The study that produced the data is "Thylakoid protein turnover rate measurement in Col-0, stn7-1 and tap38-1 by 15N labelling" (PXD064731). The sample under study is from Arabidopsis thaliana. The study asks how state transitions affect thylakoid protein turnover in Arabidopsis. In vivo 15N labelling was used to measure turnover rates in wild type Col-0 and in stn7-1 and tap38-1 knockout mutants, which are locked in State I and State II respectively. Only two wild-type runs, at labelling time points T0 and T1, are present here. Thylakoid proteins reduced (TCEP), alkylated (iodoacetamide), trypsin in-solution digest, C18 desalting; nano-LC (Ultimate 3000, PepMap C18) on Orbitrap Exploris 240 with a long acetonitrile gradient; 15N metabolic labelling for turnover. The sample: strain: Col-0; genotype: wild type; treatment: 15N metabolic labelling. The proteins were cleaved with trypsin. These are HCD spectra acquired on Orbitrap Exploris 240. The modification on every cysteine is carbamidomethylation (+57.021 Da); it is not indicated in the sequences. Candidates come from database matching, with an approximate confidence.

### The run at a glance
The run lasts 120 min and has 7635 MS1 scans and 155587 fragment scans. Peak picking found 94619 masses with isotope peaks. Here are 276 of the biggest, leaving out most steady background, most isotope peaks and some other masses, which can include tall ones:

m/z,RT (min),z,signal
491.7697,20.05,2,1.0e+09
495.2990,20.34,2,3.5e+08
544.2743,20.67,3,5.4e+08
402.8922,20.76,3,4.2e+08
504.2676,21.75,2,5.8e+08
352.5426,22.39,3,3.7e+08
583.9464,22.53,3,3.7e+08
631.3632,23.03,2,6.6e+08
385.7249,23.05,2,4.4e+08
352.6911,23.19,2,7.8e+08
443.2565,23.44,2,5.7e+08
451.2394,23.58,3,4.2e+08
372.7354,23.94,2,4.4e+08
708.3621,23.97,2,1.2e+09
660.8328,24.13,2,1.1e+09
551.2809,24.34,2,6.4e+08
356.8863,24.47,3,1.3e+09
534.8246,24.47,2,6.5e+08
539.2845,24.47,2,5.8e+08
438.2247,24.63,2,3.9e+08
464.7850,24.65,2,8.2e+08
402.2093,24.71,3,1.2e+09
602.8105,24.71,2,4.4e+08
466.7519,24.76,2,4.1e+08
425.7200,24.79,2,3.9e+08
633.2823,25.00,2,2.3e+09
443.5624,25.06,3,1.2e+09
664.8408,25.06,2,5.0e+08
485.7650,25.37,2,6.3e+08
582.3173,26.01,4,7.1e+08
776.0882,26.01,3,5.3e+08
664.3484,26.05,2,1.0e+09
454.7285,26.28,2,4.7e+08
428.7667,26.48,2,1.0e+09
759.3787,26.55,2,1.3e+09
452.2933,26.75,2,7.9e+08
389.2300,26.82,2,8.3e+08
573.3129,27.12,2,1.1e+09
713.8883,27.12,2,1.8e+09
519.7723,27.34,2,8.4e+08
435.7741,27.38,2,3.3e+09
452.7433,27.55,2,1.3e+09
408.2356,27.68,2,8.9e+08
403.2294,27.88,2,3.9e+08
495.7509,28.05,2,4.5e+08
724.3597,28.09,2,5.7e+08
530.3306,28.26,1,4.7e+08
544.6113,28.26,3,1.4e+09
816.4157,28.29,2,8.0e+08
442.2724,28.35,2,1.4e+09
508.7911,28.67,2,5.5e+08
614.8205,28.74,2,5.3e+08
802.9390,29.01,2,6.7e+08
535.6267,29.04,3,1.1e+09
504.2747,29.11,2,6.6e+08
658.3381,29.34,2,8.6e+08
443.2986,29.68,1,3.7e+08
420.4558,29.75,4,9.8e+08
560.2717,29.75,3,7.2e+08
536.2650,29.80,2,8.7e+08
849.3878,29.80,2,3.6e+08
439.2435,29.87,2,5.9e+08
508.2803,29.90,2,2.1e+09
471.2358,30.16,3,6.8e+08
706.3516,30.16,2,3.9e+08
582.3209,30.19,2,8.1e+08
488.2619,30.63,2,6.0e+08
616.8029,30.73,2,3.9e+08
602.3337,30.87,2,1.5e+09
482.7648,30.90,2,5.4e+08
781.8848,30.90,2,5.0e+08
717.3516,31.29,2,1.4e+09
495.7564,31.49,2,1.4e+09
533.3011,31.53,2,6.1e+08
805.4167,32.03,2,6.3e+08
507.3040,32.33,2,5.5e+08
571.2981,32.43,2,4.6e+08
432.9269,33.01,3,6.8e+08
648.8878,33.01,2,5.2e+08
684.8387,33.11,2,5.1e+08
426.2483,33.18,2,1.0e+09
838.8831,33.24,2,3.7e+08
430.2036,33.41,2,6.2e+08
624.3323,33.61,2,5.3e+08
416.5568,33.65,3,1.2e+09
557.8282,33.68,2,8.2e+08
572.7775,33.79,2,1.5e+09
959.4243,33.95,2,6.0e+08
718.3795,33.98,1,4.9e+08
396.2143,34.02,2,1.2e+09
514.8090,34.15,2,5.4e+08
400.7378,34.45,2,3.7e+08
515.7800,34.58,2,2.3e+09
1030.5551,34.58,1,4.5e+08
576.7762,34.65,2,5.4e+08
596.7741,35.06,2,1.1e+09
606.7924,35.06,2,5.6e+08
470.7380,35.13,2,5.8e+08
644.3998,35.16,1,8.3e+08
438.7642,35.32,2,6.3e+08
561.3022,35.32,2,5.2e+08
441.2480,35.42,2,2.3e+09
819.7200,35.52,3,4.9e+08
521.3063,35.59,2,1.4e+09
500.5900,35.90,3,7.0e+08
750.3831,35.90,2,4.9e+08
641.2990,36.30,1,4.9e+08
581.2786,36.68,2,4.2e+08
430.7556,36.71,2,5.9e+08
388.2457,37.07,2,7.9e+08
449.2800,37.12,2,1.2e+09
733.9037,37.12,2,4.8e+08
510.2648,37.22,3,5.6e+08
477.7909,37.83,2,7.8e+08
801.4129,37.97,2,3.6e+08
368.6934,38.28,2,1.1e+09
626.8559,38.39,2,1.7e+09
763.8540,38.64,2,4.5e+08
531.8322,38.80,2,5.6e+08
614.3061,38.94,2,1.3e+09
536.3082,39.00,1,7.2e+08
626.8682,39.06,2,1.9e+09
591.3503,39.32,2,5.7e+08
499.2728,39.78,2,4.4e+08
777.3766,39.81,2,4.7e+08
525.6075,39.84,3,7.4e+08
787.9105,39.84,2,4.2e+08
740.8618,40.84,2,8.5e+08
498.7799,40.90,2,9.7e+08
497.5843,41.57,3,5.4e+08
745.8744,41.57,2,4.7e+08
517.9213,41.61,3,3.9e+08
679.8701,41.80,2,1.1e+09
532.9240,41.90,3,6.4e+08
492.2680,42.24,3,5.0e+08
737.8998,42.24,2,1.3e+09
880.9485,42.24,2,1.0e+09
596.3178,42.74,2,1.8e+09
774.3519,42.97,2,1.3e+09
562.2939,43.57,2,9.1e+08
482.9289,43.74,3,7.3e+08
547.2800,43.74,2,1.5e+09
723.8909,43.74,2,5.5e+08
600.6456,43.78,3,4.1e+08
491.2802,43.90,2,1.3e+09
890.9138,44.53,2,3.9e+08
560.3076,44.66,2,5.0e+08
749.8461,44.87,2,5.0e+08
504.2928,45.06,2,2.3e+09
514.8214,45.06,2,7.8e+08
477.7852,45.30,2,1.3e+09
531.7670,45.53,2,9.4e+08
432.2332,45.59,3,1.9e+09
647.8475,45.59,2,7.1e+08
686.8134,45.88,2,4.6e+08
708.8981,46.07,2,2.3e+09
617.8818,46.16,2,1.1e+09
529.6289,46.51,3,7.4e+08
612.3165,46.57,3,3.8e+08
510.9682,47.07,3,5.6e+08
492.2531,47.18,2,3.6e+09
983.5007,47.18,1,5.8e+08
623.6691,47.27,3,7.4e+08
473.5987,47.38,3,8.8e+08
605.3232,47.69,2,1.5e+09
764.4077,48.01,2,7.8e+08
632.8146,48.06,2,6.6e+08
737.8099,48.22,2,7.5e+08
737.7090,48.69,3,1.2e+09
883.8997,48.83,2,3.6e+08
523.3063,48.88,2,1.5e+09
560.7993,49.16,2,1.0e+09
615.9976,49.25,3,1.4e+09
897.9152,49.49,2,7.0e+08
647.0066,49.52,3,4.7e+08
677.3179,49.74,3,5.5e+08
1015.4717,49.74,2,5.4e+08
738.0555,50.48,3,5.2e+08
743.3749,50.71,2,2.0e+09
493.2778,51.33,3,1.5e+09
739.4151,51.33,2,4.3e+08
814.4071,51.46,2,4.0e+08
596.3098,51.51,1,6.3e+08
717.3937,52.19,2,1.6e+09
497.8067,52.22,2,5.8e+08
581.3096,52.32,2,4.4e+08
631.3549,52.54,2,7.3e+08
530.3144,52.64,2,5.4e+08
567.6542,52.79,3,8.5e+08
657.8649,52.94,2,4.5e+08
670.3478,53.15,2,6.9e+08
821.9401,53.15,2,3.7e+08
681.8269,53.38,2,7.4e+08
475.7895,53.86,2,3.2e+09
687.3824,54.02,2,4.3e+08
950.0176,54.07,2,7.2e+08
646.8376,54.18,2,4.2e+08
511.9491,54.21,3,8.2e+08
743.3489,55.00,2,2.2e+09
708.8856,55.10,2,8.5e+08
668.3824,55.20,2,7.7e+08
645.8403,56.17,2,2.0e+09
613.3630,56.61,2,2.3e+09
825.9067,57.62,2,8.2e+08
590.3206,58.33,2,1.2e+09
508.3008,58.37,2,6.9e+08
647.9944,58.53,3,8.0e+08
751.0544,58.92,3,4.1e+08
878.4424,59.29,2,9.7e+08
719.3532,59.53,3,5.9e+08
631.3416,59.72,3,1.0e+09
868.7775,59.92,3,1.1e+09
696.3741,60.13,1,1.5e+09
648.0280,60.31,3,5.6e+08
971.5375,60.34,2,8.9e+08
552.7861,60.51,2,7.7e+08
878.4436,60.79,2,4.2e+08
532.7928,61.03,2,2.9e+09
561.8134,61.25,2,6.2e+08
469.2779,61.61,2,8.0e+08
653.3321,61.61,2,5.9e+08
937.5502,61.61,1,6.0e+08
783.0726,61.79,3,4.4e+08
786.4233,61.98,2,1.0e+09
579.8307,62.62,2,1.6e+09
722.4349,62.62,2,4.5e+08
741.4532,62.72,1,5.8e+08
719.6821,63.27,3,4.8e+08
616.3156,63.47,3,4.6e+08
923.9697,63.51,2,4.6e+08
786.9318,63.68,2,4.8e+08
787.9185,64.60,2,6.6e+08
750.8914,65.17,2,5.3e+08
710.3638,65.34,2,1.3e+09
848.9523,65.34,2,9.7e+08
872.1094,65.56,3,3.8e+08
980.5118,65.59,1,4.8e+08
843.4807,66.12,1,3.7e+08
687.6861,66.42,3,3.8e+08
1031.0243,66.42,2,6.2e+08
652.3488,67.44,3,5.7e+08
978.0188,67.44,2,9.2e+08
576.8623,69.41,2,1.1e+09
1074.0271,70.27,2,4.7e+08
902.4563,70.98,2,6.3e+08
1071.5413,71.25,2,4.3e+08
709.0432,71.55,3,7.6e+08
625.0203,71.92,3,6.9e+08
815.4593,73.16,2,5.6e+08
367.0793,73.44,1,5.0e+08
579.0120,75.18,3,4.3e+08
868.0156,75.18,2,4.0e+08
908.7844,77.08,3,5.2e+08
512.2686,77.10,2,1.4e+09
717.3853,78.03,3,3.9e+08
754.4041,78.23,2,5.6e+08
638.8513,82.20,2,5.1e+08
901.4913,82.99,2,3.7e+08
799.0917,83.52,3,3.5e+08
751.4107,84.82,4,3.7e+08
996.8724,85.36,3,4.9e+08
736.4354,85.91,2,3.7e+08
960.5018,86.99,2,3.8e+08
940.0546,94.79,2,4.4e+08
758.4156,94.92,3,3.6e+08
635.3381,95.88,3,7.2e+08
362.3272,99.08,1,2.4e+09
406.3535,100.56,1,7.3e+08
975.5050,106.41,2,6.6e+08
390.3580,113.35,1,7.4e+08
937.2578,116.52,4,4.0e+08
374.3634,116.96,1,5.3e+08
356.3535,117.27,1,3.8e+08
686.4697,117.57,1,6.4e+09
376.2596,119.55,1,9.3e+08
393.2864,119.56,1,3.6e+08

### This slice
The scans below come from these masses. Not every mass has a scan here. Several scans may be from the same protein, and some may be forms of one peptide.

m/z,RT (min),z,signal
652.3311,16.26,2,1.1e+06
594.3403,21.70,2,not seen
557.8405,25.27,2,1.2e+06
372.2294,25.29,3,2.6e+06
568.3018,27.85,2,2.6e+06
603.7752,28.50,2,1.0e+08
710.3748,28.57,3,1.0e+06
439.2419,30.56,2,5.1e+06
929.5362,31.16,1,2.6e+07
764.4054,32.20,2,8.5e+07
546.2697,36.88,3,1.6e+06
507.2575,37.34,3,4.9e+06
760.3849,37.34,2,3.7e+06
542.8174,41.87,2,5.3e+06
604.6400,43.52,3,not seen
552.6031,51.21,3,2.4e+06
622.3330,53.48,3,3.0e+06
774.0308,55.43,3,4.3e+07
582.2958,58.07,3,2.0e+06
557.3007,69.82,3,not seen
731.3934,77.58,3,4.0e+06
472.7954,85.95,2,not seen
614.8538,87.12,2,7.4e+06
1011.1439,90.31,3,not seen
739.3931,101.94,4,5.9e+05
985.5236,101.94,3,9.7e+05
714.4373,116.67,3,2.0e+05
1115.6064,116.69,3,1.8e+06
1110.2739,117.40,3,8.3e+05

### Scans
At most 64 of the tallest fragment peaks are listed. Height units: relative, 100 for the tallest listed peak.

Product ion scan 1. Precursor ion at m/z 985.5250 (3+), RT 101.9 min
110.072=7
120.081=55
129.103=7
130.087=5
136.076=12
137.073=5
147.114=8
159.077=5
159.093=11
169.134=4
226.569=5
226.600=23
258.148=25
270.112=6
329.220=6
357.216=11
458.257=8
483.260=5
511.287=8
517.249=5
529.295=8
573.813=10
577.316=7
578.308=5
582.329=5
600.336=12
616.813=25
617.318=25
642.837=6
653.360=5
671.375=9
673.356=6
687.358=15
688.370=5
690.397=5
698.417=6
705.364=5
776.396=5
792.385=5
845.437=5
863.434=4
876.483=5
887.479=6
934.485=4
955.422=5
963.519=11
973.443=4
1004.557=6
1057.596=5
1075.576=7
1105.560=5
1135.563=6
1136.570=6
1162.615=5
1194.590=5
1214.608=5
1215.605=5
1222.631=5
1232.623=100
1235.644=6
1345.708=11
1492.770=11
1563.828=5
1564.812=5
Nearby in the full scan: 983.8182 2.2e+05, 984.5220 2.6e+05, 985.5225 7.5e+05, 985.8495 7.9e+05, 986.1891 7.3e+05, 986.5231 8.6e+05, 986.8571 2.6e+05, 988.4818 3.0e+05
Proposed sequence: SGLVTAAASFVAASSAAFLPGDSWLSETIK
Match confidence: 90%
Not ruled out: none found
Source protein: Uncharacterized protein F13K9.23 (F13K9.23, Q9C7E0)
Labelled peaks: {"1232.623": "y(11)+", "120.081": "immonium F", "617.318": "y(11)++ iso1", "258.148": "b(3)+", "616.813": "y(11)++", "600.336": "b(7)+", "357.216": "b(4)+", "1345.708": "y(12)+", "1492.770": "y(13)+", "159.093": "immonium W", "963.519": "y(8)+", "671.375": "b(8)+", "529.295": "b(6)+", "511.287": "b(6)-H2O+", "458.257": "b(5)+", "147.114": "y(1)+", "1075.576": "b(12)+", "129.103": "y(1)-H2O+", "577.316": "y(5)+", "329.220": "a(4)+", "1136.570": "y(10)+ iso1", "1135.563": "y(10)+", "270.112": "internal PGD", "887.479": "b(10)-H2O+", "1004.557": "b(11)+", "673.356": "y(12)++", "130.087": "y(1)-NH3+", "653.360": "b(8)-H2O+", "876.483": "y(7)+", "1215.605": "y(11)-NH3+", "1563.828": "y(14)+", "159.077": "internal AS", "582.329": "b(7)-H2O+", "690.397": "y(6)+", "1214.608": "y(11)-H2O+"}

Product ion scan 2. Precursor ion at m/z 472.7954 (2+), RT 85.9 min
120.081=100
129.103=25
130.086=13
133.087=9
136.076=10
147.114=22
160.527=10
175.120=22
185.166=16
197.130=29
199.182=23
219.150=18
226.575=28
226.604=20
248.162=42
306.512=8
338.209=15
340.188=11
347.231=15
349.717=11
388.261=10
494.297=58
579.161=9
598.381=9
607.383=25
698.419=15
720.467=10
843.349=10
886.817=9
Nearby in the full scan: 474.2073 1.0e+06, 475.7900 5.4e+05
Proposed sequence: (pyro)-QLLLFVTK
Match confidence: 99%
Not ruled out: none found
Source protein: Protein disulfide isomerase-like 1-4 (PDIL1-4, Q9FF55)
Labelled peaks: {"120.081": "immonium F", "494.297": "y(4)+", "248.162": "y(2)+", "197.130": "a(2)+", "129.103": "y(1)-H2O+", "607.383": "y(5)+", "147.114": "y(1)+", "347.231": "y(3)+", "338.209": "b(3)+", "130.086": "y(1)-NH3+", "720.467": "y(6)+"}

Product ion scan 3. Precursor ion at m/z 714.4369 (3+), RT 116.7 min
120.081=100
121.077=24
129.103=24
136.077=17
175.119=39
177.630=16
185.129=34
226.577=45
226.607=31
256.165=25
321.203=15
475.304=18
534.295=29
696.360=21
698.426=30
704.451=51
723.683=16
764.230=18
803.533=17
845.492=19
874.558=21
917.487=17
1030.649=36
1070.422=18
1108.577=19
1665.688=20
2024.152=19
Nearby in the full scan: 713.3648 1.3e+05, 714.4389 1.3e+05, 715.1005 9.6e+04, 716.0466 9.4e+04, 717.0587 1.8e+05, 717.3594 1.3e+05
Proposed sequence: IAAIMNALTLVGVAVGFVLLR
Match confidence: 90%
Not ruled out: none found
Source protein: At2g26500 (At2g26500, O48717)
Labelled peaks: {"120.081": "immonium F", "704.451": "y(6)+", "175.119": "y(1)+", "1030.649": "y(10)+", "185.129": "b(2)+", "256.165": "b(3)+", "874.558": "y(8)+", "803.533": "y(7)+"}

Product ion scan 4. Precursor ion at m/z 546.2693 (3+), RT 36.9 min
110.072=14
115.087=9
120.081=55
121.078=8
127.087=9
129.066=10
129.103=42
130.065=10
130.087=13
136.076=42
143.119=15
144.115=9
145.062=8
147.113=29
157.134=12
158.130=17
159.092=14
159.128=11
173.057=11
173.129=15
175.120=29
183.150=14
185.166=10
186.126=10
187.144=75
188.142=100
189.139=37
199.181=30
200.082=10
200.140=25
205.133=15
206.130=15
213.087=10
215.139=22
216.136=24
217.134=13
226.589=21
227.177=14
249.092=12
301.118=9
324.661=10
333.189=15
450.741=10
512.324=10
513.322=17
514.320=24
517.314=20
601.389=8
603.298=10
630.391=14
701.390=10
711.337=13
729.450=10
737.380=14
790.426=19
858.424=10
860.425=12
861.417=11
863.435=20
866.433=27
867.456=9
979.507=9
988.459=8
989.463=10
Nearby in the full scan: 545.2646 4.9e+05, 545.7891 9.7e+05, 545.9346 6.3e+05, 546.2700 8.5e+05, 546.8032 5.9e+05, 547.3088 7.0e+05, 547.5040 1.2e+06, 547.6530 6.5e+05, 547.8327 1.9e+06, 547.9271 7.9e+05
Proposed sequence: unknown

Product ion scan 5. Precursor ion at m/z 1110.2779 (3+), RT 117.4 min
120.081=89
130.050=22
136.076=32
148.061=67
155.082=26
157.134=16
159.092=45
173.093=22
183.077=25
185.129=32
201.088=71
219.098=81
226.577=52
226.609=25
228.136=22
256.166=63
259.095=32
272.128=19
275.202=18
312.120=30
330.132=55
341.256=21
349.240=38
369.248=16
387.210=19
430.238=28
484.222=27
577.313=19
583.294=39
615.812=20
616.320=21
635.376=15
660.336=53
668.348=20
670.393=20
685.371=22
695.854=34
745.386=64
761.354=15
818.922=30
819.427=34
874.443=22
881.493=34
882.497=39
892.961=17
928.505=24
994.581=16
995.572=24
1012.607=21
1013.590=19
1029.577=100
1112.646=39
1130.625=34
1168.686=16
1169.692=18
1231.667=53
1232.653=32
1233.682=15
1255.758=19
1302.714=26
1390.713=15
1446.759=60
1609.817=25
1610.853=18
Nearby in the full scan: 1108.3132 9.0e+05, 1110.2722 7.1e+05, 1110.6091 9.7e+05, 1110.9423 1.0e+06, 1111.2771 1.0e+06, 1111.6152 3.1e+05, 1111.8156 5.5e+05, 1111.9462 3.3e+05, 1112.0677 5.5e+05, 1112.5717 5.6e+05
Proposed sequence: IAAIMNALTLVGVAVGFVLLRIETSVEEAEAE
Match confidence: 60%
Not ruled out: none found
Source protein: At2g26500 (At2g26500, O48717), if the peptide is right
Labelled peaks: {"120.081": "immonium F", "219.098": "y(2)+", "201.088": "y(2)-H2O+", "148.061": "y(1)+", "256.166": "b(3)+", "330.132": "y(3)-H2O+", "881.493": "b(9)-H2O+", "185.129": "b(2)+", "685.371": "b(7)+", "228.136": "internal GVA", "130.050": "y(1)-H2O+", "341.256": "a(4)+", "668.348": "b(7)-NH3+", "1169.692": "b(12)+ iso1", "157.134": "a(2)+", "994.581": "b(10)-H2O+", "1168.686": "b(12)+", "369.248": "b(4)+"}

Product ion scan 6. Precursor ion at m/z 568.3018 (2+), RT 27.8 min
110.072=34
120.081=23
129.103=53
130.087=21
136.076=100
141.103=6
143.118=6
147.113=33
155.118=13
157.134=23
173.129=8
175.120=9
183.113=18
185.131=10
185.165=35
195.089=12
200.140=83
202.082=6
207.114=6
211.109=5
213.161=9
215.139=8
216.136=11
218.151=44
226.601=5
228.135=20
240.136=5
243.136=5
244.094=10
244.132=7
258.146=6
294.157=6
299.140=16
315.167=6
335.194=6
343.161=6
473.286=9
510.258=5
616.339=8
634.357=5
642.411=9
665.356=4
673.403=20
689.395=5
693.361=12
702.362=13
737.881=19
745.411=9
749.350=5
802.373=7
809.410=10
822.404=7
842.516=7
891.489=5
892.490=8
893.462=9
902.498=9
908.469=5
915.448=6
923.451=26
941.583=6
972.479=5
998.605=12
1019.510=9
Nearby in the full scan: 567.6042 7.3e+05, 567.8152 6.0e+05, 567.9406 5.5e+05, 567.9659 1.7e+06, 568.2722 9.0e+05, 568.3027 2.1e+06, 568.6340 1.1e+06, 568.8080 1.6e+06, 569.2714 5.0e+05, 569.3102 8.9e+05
Proposed sequence: VLTEFQEAAK
Match confidence: 99%
Not ruled out: none found
Source protein: Protein disulfide isomerase-like 1-4 (PDIL1-4, Q9FF55)
Labelled peaks: {"200.140": "y(2)-H2O+", "129.103": "y(1)-H2O+", "218.151": "y(2)+", "185.165": "a(2)+", "147.113": "y(1)+", "923.451": "y(8)+", "120.081": "immonium F", "130.087": "y(1)-NH3+", "693.361": "y(6)+", "213.161": "b(2)+", "1019.510": "y(9)-NH3+", "822.404": "y(7)+", "510.258": "y(9)-NH3++", "972.479": "b(9)-NH3+"}
Probably co-isolated: HGVSIPTVAVR (2+, m/z 568.34): y(1)+ 175.120, b(2)+ 195.089, b(3)+ 294.157, y(8)+ 842.516, y(9)+ 941.583, y(10)+ 998.605

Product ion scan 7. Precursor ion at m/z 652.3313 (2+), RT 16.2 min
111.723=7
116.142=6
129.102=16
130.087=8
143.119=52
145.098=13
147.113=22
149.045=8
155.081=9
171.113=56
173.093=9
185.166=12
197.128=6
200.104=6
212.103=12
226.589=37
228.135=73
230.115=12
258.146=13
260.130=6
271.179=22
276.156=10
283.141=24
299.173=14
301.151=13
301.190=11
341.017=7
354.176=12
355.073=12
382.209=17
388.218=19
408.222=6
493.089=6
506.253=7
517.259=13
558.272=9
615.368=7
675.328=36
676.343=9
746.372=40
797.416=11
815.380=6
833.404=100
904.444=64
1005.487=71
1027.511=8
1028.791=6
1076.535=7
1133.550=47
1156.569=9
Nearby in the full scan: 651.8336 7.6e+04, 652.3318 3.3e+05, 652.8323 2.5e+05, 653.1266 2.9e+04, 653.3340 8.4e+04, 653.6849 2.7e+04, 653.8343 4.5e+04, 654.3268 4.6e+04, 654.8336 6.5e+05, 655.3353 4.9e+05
Proposed sequence: VAGATASASAESGPK
Match confidence: 99%
Not ruled out: none found
Source protein: Uncharacterized protein At2g27730, mitochondrial (At2g27730, Q9ZUX4)
Labelled peaks: {"833.404": "y(9)+", "228.135": "b(3)+", "1005.487": "y(11)+", "904.444": "y(10)+", "171.113": "b(2)+", "143.119": "a(2)+", "1133.550": "y(13)+", "746.372": "y(8)+", "675.328": "y(7)+", "271.179": "a(4)+", "147.113": "y(1)+", "388.218": "y(4)+", "382.209": "b(5)-H2O+", "129.102": "y(1)-H2O+", "299.173": "b(4)+", "301.151": "internal AGAT", "145.098": "internal AT-CO", "517.259": "y(5)+", "212.103": "internal GAT-H2O", "230.115": "internal GAT", "301.190": "y(3)+", "155.081": "internal GP", "173.093": "internal AT", "558.272": "y(13)-H2O++", "130.087": "y(1)-NH3+", "1076.535": "y(12)+", "815.380": "y(9)-H2O+", "200.104": "internal AGA"}

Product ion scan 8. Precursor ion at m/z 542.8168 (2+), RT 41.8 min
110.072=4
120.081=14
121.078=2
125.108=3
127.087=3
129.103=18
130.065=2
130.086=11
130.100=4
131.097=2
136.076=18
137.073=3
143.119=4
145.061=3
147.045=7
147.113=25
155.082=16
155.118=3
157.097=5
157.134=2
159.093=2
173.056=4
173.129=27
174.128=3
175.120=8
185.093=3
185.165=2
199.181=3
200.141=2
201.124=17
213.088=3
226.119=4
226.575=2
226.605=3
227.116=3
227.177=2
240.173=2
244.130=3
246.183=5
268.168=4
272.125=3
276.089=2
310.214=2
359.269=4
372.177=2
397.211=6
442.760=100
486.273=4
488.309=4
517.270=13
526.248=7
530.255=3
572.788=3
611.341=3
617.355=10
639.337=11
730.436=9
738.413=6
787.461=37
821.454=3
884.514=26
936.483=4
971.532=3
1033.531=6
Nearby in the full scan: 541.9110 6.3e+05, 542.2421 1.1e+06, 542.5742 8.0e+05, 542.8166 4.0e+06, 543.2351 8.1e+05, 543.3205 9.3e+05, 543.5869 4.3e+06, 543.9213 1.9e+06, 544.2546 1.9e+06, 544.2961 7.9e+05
Proposed sequence: LSPGIEELVK
Match confidence: 99%
Not ruled out: none found
Source protein: Phosphoserine phosphatase, chloroplastic (PSP, O82796)
Labelled peaks: {"442.760": "y(8)++", "787.461": "y(7)+", "173.129": "a(2)+", "884.514": "y(8)+", "147.113": "y(1)+", "129.103": "y(1)-H2O+", "201.124": "b(2)+", "155.082": "internal PG", "639.337": "internal PGIEEL", "130.086": "y(1)-NH3+", "617.355": "y(5)+", "730.436": "y(6)+", "397.211": "internal PGIE", "246.183": "y(2)+", "157.097": "internal SP-CO", "268.168": "internal PGI", "486.273": "y(9)++", "359.269": "y(3)+", "488.309": "y(4)+", "185.093": "internal SP", "127.087": "internal PG-CO", "372.177": "internal IEE"}

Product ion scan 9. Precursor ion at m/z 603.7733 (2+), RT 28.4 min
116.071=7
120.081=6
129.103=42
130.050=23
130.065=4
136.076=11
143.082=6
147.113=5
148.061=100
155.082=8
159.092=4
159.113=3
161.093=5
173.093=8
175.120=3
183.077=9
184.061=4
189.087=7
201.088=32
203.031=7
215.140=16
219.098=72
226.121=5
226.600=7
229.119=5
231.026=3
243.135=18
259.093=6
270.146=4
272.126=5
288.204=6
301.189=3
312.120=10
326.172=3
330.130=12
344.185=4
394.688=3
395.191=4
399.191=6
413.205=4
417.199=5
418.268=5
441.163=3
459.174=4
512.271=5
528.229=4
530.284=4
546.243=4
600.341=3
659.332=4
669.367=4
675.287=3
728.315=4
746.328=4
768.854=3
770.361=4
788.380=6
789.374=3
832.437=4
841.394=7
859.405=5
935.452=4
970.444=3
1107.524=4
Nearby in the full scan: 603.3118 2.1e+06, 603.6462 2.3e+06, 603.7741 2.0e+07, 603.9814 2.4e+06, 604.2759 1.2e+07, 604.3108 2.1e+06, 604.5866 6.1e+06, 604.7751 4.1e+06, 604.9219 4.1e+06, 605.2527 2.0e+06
Proposed sequence: IETSVEEAEAE
Match confidence: 99%
Not ruled out: none found
Source protein: At2g26500 (At2g26500, O48717)
Labelled peaks: {"148.061": "y(1)+", "219.098": "y(2)+", "201.088": "y(2)-H2O+", "130.050": "y(1)-H2O+", "243.135": "b(2)+", "215.140": "a(2)+", "330.130": "y(3)-H2O+", "841.394": "b(8)-H2O+", "189.087": "internal TS", "259.093": "internal EE", "859.405": "b(8)+", "512.271": "b(5)-H2O+", "272.126": "internal AEA", "161.093": "internal TS-CO", "229.119": "internal VE", "417.199": "internal ETSV", "770.361": "b(7)-H2O+", "413.205": "b(4)-H2O+", "459.174": "internal EEAE", "659.332": "b(6)+", "530.284": "b(5)+", "344.185": "b(3)+", "970.444": "b(9)-H2O+", "326.172": "b(3)-H2O+"}

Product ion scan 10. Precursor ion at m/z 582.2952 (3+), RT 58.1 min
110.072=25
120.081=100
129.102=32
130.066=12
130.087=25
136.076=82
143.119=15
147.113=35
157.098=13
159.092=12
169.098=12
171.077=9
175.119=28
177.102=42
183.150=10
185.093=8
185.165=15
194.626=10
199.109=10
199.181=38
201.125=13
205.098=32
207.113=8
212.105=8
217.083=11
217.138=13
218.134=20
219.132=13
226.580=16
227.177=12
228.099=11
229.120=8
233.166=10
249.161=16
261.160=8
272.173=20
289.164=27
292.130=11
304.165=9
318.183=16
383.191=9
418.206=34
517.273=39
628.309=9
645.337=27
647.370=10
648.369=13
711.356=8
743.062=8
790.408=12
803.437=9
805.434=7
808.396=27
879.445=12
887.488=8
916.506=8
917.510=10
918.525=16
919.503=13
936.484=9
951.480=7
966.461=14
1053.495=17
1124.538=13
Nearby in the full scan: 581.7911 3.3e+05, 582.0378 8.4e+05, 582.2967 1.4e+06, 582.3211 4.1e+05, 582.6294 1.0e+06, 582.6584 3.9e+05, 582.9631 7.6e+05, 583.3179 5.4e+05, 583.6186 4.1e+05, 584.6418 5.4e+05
Proposed sequence: GFIFGVASSAYQVEGGR
Match confidence: 99%
Not ruled out: none found
Source protein: Myrosinase 1 (TGG1, P37702)
Labelled peaks: {"120.081": "immonium F", "136.076": "immonium Y", "177.102": "a(2)+", "517.273": "y(5)+", "418.206": "y(4)+", "205.098": "b(2)+", "129.102": "internal GV-CO", "175.119": "y(1)+", "645.337": "y(6)+", "289.164": "y(3)+", "808.396": "y(7)+", "1053.495": "y(10)+", "318.183": "b(3)+", "966.461": "y(9)+", "1124.538": "y(11)+", "157.098": "internal GV", "201.125": "internal VE-CO", "879.445": "y(8)+", "292.130": "internal YQ", "233.166": "internal FI-CO", "304.165": "internal FGV", "628.309": "y(6)-NH3+", "261.160": "internal FI", "229.120": "internal VE"}

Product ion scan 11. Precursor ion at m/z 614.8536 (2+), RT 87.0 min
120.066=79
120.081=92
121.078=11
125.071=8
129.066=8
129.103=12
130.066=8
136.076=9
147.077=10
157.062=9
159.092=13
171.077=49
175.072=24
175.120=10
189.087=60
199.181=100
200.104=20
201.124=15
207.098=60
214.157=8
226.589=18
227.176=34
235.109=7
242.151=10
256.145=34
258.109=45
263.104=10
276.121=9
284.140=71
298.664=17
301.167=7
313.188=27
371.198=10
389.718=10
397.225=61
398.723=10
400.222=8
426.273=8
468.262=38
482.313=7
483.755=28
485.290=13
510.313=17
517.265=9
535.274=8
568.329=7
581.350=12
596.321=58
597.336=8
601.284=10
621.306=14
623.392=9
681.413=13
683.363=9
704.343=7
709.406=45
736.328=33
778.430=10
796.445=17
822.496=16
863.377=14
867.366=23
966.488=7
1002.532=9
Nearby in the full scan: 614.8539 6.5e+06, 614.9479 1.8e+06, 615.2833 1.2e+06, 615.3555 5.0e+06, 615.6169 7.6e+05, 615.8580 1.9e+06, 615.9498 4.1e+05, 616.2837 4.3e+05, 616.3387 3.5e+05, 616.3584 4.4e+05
Proposed sequence: LLPWLAQLSST
Match confidence: 99%
Not ruled out: none found
Source protein: Alpha/beta-Hydrolases superfamily protein (CLD1, F4KBJ3)
Labelled peaks: {"199.181": "a(2)+", "120.066": "y(1)+", "397.225": "internal LPW", "207.098": "y(2)+", "189.087": "y(2)-H2O+", "596.321": "internal PWLAQ", "709.406": "internal PWLAQL", "468.262": "internal PWLA", "227.176": "b(2)+", "313.188": "internal LAQ", "510.313": "b(4)+", "822.496": "b(7)+", "159.092": "immonium W", "1002.532": "y(9)+", "517.265": "y(5)-H2O+", "623.392": "b(5)+", "276.121": "y(3)-H2O+", "535.274": "y(5)+", "426.273": "internal LAQL", "400.222": "internal AQLS", "482.313": "a(4)+"}

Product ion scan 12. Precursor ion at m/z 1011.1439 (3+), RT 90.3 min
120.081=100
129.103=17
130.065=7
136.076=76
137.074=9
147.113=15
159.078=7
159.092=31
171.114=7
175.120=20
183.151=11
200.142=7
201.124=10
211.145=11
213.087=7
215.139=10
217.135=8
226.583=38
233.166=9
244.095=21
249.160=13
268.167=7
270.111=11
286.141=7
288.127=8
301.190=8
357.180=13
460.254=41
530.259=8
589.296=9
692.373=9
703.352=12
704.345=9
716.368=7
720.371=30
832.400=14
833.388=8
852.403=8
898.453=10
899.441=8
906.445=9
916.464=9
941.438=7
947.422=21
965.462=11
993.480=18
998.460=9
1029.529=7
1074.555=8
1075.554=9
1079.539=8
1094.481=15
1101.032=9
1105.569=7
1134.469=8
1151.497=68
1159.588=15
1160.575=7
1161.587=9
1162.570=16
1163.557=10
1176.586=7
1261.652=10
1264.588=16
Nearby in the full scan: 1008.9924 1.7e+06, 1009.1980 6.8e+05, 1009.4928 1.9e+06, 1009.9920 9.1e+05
Proposed sequence: ENIFANNLLFGNSGEFLGFDENEPTSR
Match confidence: 90%
Not ruled out: none found
Source protein: Phosphoserine phosphatase, chloroplastic (PSP, O82796)
Labelled peaks: {"120.081": "immonium F", "1151.497": "y(10)+", "460.254": "y(4)+", "244.095": "b(2)+", "947.422": "y(8)+", "175.120": "y(1)+", "1264.588": "y(11)+", "1159.588": "b(10)-NH3+", "1094.481": "y(9)+", "357.180": "b(3)+", "1163.557": "y(21)-NH3++", "898.453": "b(8)-H2O+", "916.464": "b(8)+", "589.296": "y(5)+", "1134.469": "y(10)-NH3+", "899.441": "b(8)-NH3+", "286.141": "internal PTS", "171.114": "internal LG", "1029.529": "b(9)+"}

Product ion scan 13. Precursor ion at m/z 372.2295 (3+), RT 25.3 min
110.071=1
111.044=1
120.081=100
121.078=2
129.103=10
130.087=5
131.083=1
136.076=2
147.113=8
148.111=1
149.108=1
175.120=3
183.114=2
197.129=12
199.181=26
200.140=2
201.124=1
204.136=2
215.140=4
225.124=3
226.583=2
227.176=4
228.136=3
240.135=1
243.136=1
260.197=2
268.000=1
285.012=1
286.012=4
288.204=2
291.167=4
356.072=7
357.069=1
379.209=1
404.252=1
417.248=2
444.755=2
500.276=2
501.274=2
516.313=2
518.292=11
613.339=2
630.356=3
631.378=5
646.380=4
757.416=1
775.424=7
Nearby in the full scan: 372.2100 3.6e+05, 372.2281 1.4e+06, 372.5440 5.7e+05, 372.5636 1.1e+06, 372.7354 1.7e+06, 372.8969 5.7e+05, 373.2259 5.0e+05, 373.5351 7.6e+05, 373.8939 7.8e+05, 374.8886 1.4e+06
Proposed sequence: LLIEKEELK
Match confidence: 99%
Not ruled out: none found
Source protein: Beta carbonic anhydrase 1, chloroplastic (BCA1, P27140)
Labelled peaks: {"199.181": "a(2)+", "518.292": "y(4)+", "129.103": "y(1)-H2O+", "147.113": "y(1)+", "775.424": "y(6)+", "130.087": "y(1)-NH3+", "227.176": "b(2)+", "646.380": "y(5)+", "260.197": "y(2)+", "444.755": "y(7)++", "500.276": "y(4)-H2O+", "379.209": "y(6)-H2O++", "757.416": "y(6)-H2O+"}

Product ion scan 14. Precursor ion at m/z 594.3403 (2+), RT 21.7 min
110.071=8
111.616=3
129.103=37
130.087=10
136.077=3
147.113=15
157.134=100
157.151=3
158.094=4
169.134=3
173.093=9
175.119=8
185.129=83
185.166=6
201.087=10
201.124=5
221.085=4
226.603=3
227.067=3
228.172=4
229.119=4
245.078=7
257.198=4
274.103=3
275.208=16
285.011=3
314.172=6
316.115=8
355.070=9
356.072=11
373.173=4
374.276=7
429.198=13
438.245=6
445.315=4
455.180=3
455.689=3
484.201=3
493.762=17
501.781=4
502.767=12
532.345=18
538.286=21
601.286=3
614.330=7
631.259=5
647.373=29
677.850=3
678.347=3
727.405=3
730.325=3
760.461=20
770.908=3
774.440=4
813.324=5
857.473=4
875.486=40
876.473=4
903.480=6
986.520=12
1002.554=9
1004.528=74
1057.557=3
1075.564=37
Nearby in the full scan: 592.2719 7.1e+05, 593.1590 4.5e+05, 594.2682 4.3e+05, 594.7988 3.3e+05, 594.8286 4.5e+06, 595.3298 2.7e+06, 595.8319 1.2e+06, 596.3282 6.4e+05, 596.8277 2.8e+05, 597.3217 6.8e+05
Proposed sequence: AIVEKLEQEK at M+1
Match confidence: 35%
Not ruled out: none found
Source protein: Uncharacterized protein F13K9.23 (F13K9.23, Q9C7E0), if the peptide is right
Labelled peaks: {"157.134": "a(2)+", "185.129": "b(2)+", "129.103": "y(1)-H2O+", "147.113": "y(1)+", "130.087": "y(1)-NH3+", "1002.554": "y(8)+", "903.480": "y(7)+", "501.781": "y(8)++", "774.440": "y(6)+"}

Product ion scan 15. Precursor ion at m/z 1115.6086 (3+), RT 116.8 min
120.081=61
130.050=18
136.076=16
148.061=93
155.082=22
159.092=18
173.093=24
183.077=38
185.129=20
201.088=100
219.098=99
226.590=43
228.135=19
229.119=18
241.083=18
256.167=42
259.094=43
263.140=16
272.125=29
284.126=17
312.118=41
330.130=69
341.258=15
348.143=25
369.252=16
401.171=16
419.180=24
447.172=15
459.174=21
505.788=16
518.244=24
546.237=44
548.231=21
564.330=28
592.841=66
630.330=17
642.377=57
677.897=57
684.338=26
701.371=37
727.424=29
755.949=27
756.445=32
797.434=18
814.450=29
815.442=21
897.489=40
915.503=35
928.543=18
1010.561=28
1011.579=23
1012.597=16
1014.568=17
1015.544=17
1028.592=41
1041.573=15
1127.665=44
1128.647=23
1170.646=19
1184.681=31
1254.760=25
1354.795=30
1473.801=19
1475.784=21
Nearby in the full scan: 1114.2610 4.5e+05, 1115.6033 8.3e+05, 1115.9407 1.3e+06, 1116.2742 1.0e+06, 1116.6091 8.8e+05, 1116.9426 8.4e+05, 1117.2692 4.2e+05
Proposed sequence: IAAIM(ox)NALTLVGVAVGFVLLRIETSVEEAEAE
Match confidence: 90%
Not ruled out: none found
Source protein: At2g26500 (At2g26500, O48717)
Labelled peaks: {"201.088": "y(2)-H2O+", "219.098": "y(2)+", "148.061": "y(1)+", "330.130": "y(3)-H2O+", "120.081": "immonium F", "1127.665": "b(11)+", "259.094": "internal EE", "256.167": "b(3)+", "1028.592": "b(10)+", "897.489": "b(9)-H2O+", "701.371": "b(7)+", "915.503": "b(9)+", "1184.681": "b(12)+", "1354.795": "b(14)+", "814.450": "b(8)+", "272.125": "internal AEA", "1010.561": "b(10)-H2O+", "684.338": "b(7)-NH3+", "348.143": "y(3)+", "419.180": "y(4)+", "1011.579": "b(10)-NH3+", "548.231": "y(5)+", "459.174": "internal EEAE", "185.129": "b(2)+", "228.135": "internal GVA", "130.050": "y(1)-H2O+", "241.083": "internal EE-H2O", "797.434": "b(8)-NH3+", "229.119": "internal VE", "630.330": "b(6)+", "369.252": "b(4)+", "401.171": "y(4)-H2O+", "341.258": "a(4)+"}

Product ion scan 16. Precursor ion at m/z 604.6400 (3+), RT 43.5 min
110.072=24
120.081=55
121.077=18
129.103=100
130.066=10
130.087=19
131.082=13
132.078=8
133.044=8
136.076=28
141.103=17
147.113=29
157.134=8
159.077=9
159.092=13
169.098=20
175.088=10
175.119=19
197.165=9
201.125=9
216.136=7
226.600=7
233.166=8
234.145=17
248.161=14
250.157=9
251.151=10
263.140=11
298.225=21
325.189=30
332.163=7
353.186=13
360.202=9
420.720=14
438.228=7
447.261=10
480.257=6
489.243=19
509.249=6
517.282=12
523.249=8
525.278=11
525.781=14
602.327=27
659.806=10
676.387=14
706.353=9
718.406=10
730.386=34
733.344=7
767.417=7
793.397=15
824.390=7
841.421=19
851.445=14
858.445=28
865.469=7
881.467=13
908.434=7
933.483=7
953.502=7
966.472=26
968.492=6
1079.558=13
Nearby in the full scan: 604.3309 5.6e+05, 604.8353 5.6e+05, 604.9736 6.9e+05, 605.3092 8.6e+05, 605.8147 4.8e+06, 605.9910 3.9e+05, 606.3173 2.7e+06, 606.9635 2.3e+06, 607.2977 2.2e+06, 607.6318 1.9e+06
Proposed sequence: RIDYLCSHLCFLSK
Match confidence: 90%
Not ruled out: none found
Source protein: Myrosinase 1 (TGG1, P37702)
Labelled peaks: {"129.103": "y(1)-H2O+", "120.081": "immonium F", "147.113": "y(1)+", "136.076": "immonium Y", "110.072": "immonium H", "130.087": "y(1)-NH3+", "234.145": "y(2)+", "659.806": "b(10)++", "523.249": "b(8)++", "133.044": "immonium C(cam)", "216.136": "y(2)-H2O+", "733.344": "b(11)++", "767.417": "y(6)+", "824.390": "b(13)-H2O++", "908.434": "b(7)+"}

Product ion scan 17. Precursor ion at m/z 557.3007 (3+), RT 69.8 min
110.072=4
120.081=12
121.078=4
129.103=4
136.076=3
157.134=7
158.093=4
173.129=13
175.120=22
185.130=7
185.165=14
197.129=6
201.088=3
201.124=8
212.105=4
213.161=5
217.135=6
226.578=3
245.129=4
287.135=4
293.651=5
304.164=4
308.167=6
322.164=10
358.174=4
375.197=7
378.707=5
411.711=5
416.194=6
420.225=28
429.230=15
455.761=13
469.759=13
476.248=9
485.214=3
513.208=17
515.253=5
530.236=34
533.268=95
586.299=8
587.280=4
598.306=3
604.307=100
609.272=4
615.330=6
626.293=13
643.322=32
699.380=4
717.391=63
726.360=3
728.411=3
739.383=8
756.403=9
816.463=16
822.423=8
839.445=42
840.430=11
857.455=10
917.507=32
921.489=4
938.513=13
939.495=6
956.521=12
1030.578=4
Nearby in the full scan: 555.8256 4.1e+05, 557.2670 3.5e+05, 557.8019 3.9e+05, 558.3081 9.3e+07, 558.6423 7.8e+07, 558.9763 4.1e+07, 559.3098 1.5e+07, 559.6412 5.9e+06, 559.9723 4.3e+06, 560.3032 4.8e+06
Proposed sequence: LSDRNGLGPHIHLSGP
Match confidence: 35%
Not ruled out: none found
Source protein: En/Spm-like transposon protein (At2g04210, Q9SHS4), if the peptide is right
Labelled peaks: {"839.445": "y(8)-H2O+", "643.322": "b(6)+", "420.225": "y(8)-H2O++", "429.230": "y(8)++", "173.129": "a(2)+", "626.293": "b(6)-NH3+", "857.455": "y(8)+", "322.164": "b(6)++", "756.403": "b(7)+", "201.124": "b(2)+", "739.383": "b(7)-NH3+", "586.299": "b(5)+", "293.651": "b(5)++", "378.707": "b(7)++", "110.072": "immonium H", "728.411": "a(7)+"}

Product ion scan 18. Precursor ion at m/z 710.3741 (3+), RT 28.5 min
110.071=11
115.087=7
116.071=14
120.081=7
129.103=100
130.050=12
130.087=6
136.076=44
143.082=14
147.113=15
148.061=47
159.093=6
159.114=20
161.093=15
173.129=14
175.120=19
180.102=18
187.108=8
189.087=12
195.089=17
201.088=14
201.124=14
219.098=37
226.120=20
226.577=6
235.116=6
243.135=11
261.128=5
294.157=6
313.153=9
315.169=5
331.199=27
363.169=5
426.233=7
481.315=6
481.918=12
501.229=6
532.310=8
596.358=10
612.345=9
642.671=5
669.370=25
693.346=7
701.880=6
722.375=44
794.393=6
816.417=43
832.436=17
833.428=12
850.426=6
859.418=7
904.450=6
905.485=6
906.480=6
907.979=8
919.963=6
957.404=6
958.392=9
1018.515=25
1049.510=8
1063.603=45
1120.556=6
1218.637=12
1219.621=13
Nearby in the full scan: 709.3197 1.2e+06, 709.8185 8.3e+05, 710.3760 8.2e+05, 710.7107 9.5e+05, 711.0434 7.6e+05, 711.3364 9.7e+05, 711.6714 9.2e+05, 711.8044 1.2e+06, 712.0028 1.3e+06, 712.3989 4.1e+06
Proposed sequence: SVQPHELSTLGHEGNIVPSK
Match confidence: 50%
Not ruled out: none found
Source protein: Phosphoserine phosphatase, chloroplastic (PSP, O82796), if the peptide is right
Labelled peaks: {"129.103": "y(1)-H2O+", "331.199": "y(3)+", "159.114": "a(2)+", "147.113": "y(1)+", "110.071": "immonium H", "907.979": "y(17)++", "187.108": "b(2)+", "850.426": "b(16)++", "130.087": "y(1)-NH3+", "315.169": "b(3)+"}

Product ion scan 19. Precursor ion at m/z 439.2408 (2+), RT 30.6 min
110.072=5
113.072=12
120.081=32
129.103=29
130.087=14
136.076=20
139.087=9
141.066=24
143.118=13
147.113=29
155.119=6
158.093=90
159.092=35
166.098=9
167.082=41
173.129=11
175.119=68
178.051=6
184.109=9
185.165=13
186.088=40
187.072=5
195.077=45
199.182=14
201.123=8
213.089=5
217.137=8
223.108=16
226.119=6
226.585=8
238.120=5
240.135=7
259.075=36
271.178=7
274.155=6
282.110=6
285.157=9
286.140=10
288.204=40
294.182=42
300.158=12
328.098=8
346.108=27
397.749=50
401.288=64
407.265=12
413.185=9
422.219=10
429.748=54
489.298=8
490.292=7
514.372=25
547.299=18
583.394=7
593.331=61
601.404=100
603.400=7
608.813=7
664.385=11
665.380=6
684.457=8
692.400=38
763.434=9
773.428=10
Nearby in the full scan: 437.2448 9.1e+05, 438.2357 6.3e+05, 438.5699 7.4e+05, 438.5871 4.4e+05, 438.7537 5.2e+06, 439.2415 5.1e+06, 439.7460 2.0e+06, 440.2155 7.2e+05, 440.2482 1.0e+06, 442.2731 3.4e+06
Proposed sequence: NAVGEIFK
Match confidence: 99%
Not ruled out: none found
Source protein: At2g26500 (At2g26500, O48717)
Labelled peaks: {"158.093": "a(2)+", "593.331": "y(5)+", "294.182": "y(2)+", "186.088": "b(2)+", "692.400": "y(6)+", "120.081": "immonium F", "147.113": "y(1)+", "129.103": "y(1)-H2O+", "130.087": "y(1)-NH3+", "300.158": "internal GEI", "407.265": "y(3)+", "286.140": "internal VGE", "285.157": "b(3)+", "763.434": "y(7)+"}

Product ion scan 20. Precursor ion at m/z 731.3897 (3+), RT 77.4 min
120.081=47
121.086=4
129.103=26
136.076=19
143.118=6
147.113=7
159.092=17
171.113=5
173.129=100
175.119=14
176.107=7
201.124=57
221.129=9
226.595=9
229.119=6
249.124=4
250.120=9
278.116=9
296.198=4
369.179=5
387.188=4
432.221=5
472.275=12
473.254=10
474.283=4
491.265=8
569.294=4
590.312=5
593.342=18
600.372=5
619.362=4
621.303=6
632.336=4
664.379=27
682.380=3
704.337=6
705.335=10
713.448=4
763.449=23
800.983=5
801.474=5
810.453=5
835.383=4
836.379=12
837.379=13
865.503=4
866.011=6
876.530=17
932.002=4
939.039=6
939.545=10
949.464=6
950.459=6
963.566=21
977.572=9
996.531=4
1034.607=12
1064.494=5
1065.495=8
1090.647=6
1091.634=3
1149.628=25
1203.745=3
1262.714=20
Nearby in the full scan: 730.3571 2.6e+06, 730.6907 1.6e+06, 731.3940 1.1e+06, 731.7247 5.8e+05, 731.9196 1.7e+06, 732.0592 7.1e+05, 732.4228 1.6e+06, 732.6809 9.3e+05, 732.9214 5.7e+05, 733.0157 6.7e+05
Proposed sequence: SLEGWADETLLTYLKPVEK
Match confidence: 99%
Not ruled out: none found
Source protein: Stearoyl-[acyl-carrier-protein] 9-desaturase 5, chloroplastic (S-ACP-DES5, Q9M879)
Labelled peaks: {"173.129": "a(2)+", "201.124": "b(2)+", "129.103": "y(1)-H2O+", "136.076": "immonium Y", "159.092": "immonium W", "876.530": "y(7)+", "472.275": "y(4)+", "977.572": "y(8)+", "147.113": "y(1)+", "1090.647": "y(9)+", "810.453": "y(14)++", "369.179": "b(4)-H2O+", "600.372": "y(5)+", "996.531": "y(17)++", "713.448": "y(6)+", "387.188": "b(4)+", "932.002": "y(16)++", "1203.745": "y(10)+"}

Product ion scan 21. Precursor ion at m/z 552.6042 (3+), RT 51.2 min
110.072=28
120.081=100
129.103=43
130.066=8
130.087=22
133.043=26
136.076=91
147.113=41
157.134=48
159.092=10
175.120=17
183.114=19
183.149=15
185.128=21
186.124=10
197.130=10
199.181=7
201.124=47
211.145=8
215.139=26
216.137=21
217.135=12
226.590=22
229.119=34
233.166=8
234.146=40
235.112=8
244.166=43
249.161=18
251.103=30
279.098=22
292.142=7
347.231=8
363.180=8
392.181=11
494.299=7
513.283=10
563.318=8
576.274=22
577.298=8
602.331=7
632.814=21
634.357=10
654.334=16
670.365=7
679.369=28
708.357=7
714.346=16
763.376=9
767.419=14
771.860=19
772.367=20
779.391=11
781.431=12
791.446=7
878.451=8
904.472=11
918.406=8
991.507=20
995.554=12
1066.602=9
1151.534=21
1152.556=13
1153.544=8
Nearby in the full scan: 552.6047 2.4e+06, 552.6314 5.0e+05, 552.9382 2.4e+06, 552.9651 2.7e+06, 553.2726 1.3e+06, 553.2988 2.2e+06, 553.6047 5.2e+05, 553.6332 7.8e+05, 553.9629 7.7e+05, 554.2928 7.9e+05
Against scan 16, the neutral mass is about 156.11 Da lighter. The peaks in common include scan 16's y(1)+, y(2)+ and y(6)+.
Proposed sequence: IDYLCSHLCFLSK
Match confidence: 99%
Not ruled out: none found
Source protein: Myrosinase 1 (TGG1, P37702)
Labelled peaks: {"120.081": "immonium F", "136.076": "immonium Y", "201.124": "a(2)+", "129.103": "y(1)-H2O+", "147.113": "y(1)+", "234.146": "y(2)+", "229.119": "b(2)+", "251.103": "internal DY-CO", "110.072": "immonium H", "133.043": "immonium C(cam)", "279.098": "internal DY", "576.274": "y(9)++", "130.087": "y(1)-NH3+", "216.137": "y(2)-H2O+", "632.814": "y(10)++", "1151.534": "y(9)+", "772.367": "y(12)++ iso1", "991.507": "y(8)+", "771.860": "y(12)++", "714.346": "y(11)++", "654.334": "y(5)+", "767.419": "y(6)+", "392.181": "b(3)+", "904.472": "y(7)+", "347.231": "y(3)+", "494.299": "y(4)+"}

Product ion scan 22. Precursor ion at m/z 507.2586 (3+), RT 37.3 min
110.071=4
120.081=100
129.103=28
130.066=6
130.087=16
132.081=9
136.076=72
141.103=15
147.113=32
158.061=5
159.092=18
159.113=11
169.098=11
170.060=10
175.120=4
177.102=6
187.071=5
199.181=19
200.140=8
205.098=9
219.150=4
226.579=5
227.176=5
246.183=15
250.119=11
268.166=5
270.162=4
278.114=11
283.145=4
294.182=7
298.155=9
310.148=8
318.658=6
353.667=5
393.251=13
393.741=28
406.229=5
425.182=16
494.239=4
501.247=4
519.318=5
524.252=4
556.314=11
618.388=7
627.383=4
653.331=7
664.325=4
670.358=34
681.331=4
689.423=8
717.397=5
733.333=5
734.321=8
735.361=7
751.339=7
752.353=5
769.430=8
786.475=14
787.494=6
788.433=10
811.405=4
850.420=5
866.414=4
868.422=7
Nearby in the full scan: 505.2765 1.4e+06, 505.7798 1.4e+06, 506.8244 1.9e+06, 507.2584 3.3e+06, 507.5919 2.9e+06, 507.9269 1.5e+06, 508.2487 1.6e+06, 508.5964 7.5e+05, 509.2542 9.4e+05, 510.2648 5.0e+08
Proposed sequence: WKGEYSVNYFVK
Match confidence: 99%
Not ruled out: none found
Source protein: Alpha/beta-Hydrolases superfamily protein (CLD1, F4KBJ3)
Labelled peaks: {"120.081": "immonium F", "136.076": "immonium Y", "670.358": "y(5)+", "147.113": "y(1)+", "129.103": "y(1)-H2O+", "159.092": "immonium W", "425.182": "internal NYF", "130.087": "y(1)-NH3+", "246.183": "y(2)+", "393.251": "y(3)+", "556.314": "y(4)+", "278.114": "internal NY", "250.119": "internal NY-CO", "298.155": "b(2)-NH3+", "769.430": "y(6)+", "734.321": "b(6)-NH3+", "751.339": "b(6)+", "653.331": "y(5)-NH3+", "850.420": "b(7)+", "187.071": "internal GE", "733.333": "b(6)-H2O+", "524.252": "internal VNYF", "501.247": "b(4)+"}
Probably co-isolated: LLPAVITASK (2+, m/z 506.82): b(2)+ 227.176, y(4)+ 406.229, y(5)+ 519.318, y(6)+ 618.388, y(7)+ 689.423, y(8)+ 786.475

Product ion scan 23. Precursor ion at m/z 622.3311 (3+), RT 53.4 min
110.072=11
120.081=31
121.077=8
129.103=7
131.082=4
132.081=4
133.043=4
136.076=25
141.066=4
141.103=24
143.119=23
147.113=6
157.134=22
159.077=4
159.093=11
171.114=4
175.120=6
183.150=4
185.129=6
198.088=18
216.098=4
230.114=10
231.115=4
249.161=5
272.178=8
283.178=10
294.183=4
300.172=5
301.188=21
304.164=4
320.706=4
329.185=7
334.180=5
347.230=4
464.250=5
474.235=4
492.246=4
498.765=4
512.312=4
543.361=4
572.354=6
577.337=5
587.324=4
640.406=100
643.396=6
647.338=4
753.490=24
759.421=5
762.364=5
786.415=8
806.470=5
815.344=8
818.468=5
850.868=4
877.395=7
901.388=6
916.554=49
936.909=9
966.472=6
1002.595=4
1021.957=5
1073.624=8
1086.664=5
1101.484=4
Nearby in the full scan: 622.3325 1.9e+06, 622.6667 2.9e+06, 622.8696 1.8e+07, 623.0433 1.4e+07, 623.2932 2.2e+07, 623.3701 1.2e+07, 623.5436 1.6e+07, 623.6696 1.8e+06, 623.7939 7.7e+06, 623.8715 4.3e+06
Proposed sequence: KPGGADLFICYAGVQLR
Match confidence: 90%
Not ruled out: none found
Source protein: Phosphoserine phosphatase, chloroplastic (PSP, O82796)
Labelled peaks: {"120.081": "immonium F", "136.076": "immonium Y", "283.178": "b(3)+", "786.415": "b(8)+", "572.354": "y(5)+", "643.396": "y(6)+", "175.120": "y(1)+", "133.043": "immonium C(cam)"}

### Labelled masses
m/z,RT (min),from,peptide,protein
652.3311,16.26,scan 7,VAGATASASAESGPK,At2g27730
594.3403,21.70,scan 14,AIVEKLEQEK at M+1 (only a guess),"F13K9.23, if the peptide is right"
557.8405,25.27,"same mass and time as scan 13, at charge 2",LLIEKEELK,BCA1
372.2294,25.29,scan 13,LLIEKEELK,BCA1
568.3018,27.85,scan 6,VLTEFQEAAK,PDIL1-4
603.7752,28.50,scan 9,IETSVEEAEAE,At2g26500 (O48717)
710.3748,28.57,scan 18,SVQPHELSTLGHEGNIVPSK (only a guess),"PSP, if the peptide is right"
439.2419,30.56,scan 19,NAVGEIFK,At2g26500 (O48717)
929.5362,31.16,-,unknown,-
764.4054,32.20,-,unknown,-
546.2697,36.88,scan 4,unknown,-
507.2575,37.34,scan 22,WKGEYSVNYFVK,CLD1
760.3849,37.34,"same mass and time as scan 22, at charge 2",WKGEYSVNYFVK,CLD1
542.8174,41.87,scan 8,LSPGIEELVK,PSP
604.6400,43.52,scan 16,RIDYLCSHLCFLSK,TGG1
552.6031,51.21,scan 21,IDYLCSHLCFLSK,TGG1
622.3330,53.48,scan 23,KPGGADLFICYAGVQLR,PSP
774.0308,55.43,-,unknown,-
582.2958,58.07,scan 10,GFIFGVASSAYQVEGGR,TGG1
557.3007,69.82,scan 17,LSDRNGLGPHIHLSGP (only a guess),"En/Spm-like transposon protein (Q9SHS4), if the peptide is right"
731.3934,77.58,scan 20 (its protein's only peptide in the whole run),SLEGWADETLLTYLKPVEK,S-ACP-DES5 (rests on one peptide)
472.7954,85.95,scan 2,(pyro)-QLLLFVTK,PDIL1-4
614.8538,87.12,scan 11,LLPWLAQLSST,CLD1
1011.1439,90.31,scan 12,ENIFANNLLFGNSGEFLGFDENEPTSR,PSP
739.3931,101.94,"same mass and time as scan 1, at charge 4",SGLVTAAASFVAASSAAFLPGDSWLSETIK,F13K9.23
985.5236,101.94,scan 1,SGLVTAAASFVAASSAAFLPGDSWLSETIK,F13K9.23
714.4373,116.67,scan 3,IAAIMNALTLVGVAVGFVLLR,At2g26500 (O48717)
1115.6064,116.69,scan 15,IAAIM(ox)NALTLVGVAVGFVLLRIETSVEEAEAE,At2g26500 (O48717)
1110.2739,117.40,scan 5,IAAIMNALTLVGVAVGFVLLRIETSVEEAEAE (uncertain),"At2g26500 (O48717), if the peptide is right"

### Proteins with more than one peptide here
- Scans 2 and 6: 2 peptides of Protein disulfide isomerase-like 1-4 (PDIL1-4, Q9FF55). These scans cover residues 334-341 and 347-356 of its 597 residues.
- Scans 3, 9, 15 and 19: 4 peptides of At2g26500 (At2g26500, O48717). These scans cover residues 86-125 of its 125 residues. Scan 5 may belong here too.
- Scans 8, 12 and 23: 3 peptides of Phosphoserine phosphatase, chloroplastic (PSP, O82796). These scans cover residues 156-165, 197-223 and 257-273 of its 295 residues. Scan 18 may belong here too.
- Scans 10, 16 and 21: 3 peptides of Myrosinase 1 (TGG1, P37702). These scans cover residues 46-62 and 440-453 of its 541 residues.
- Scans 11 and 22: 2 peptides of Alpha/beta-Hydrolases superfamily protein (CLD1, F4KBJ3). These scans cover residues 69-80 and 364-374 of its 374 residues.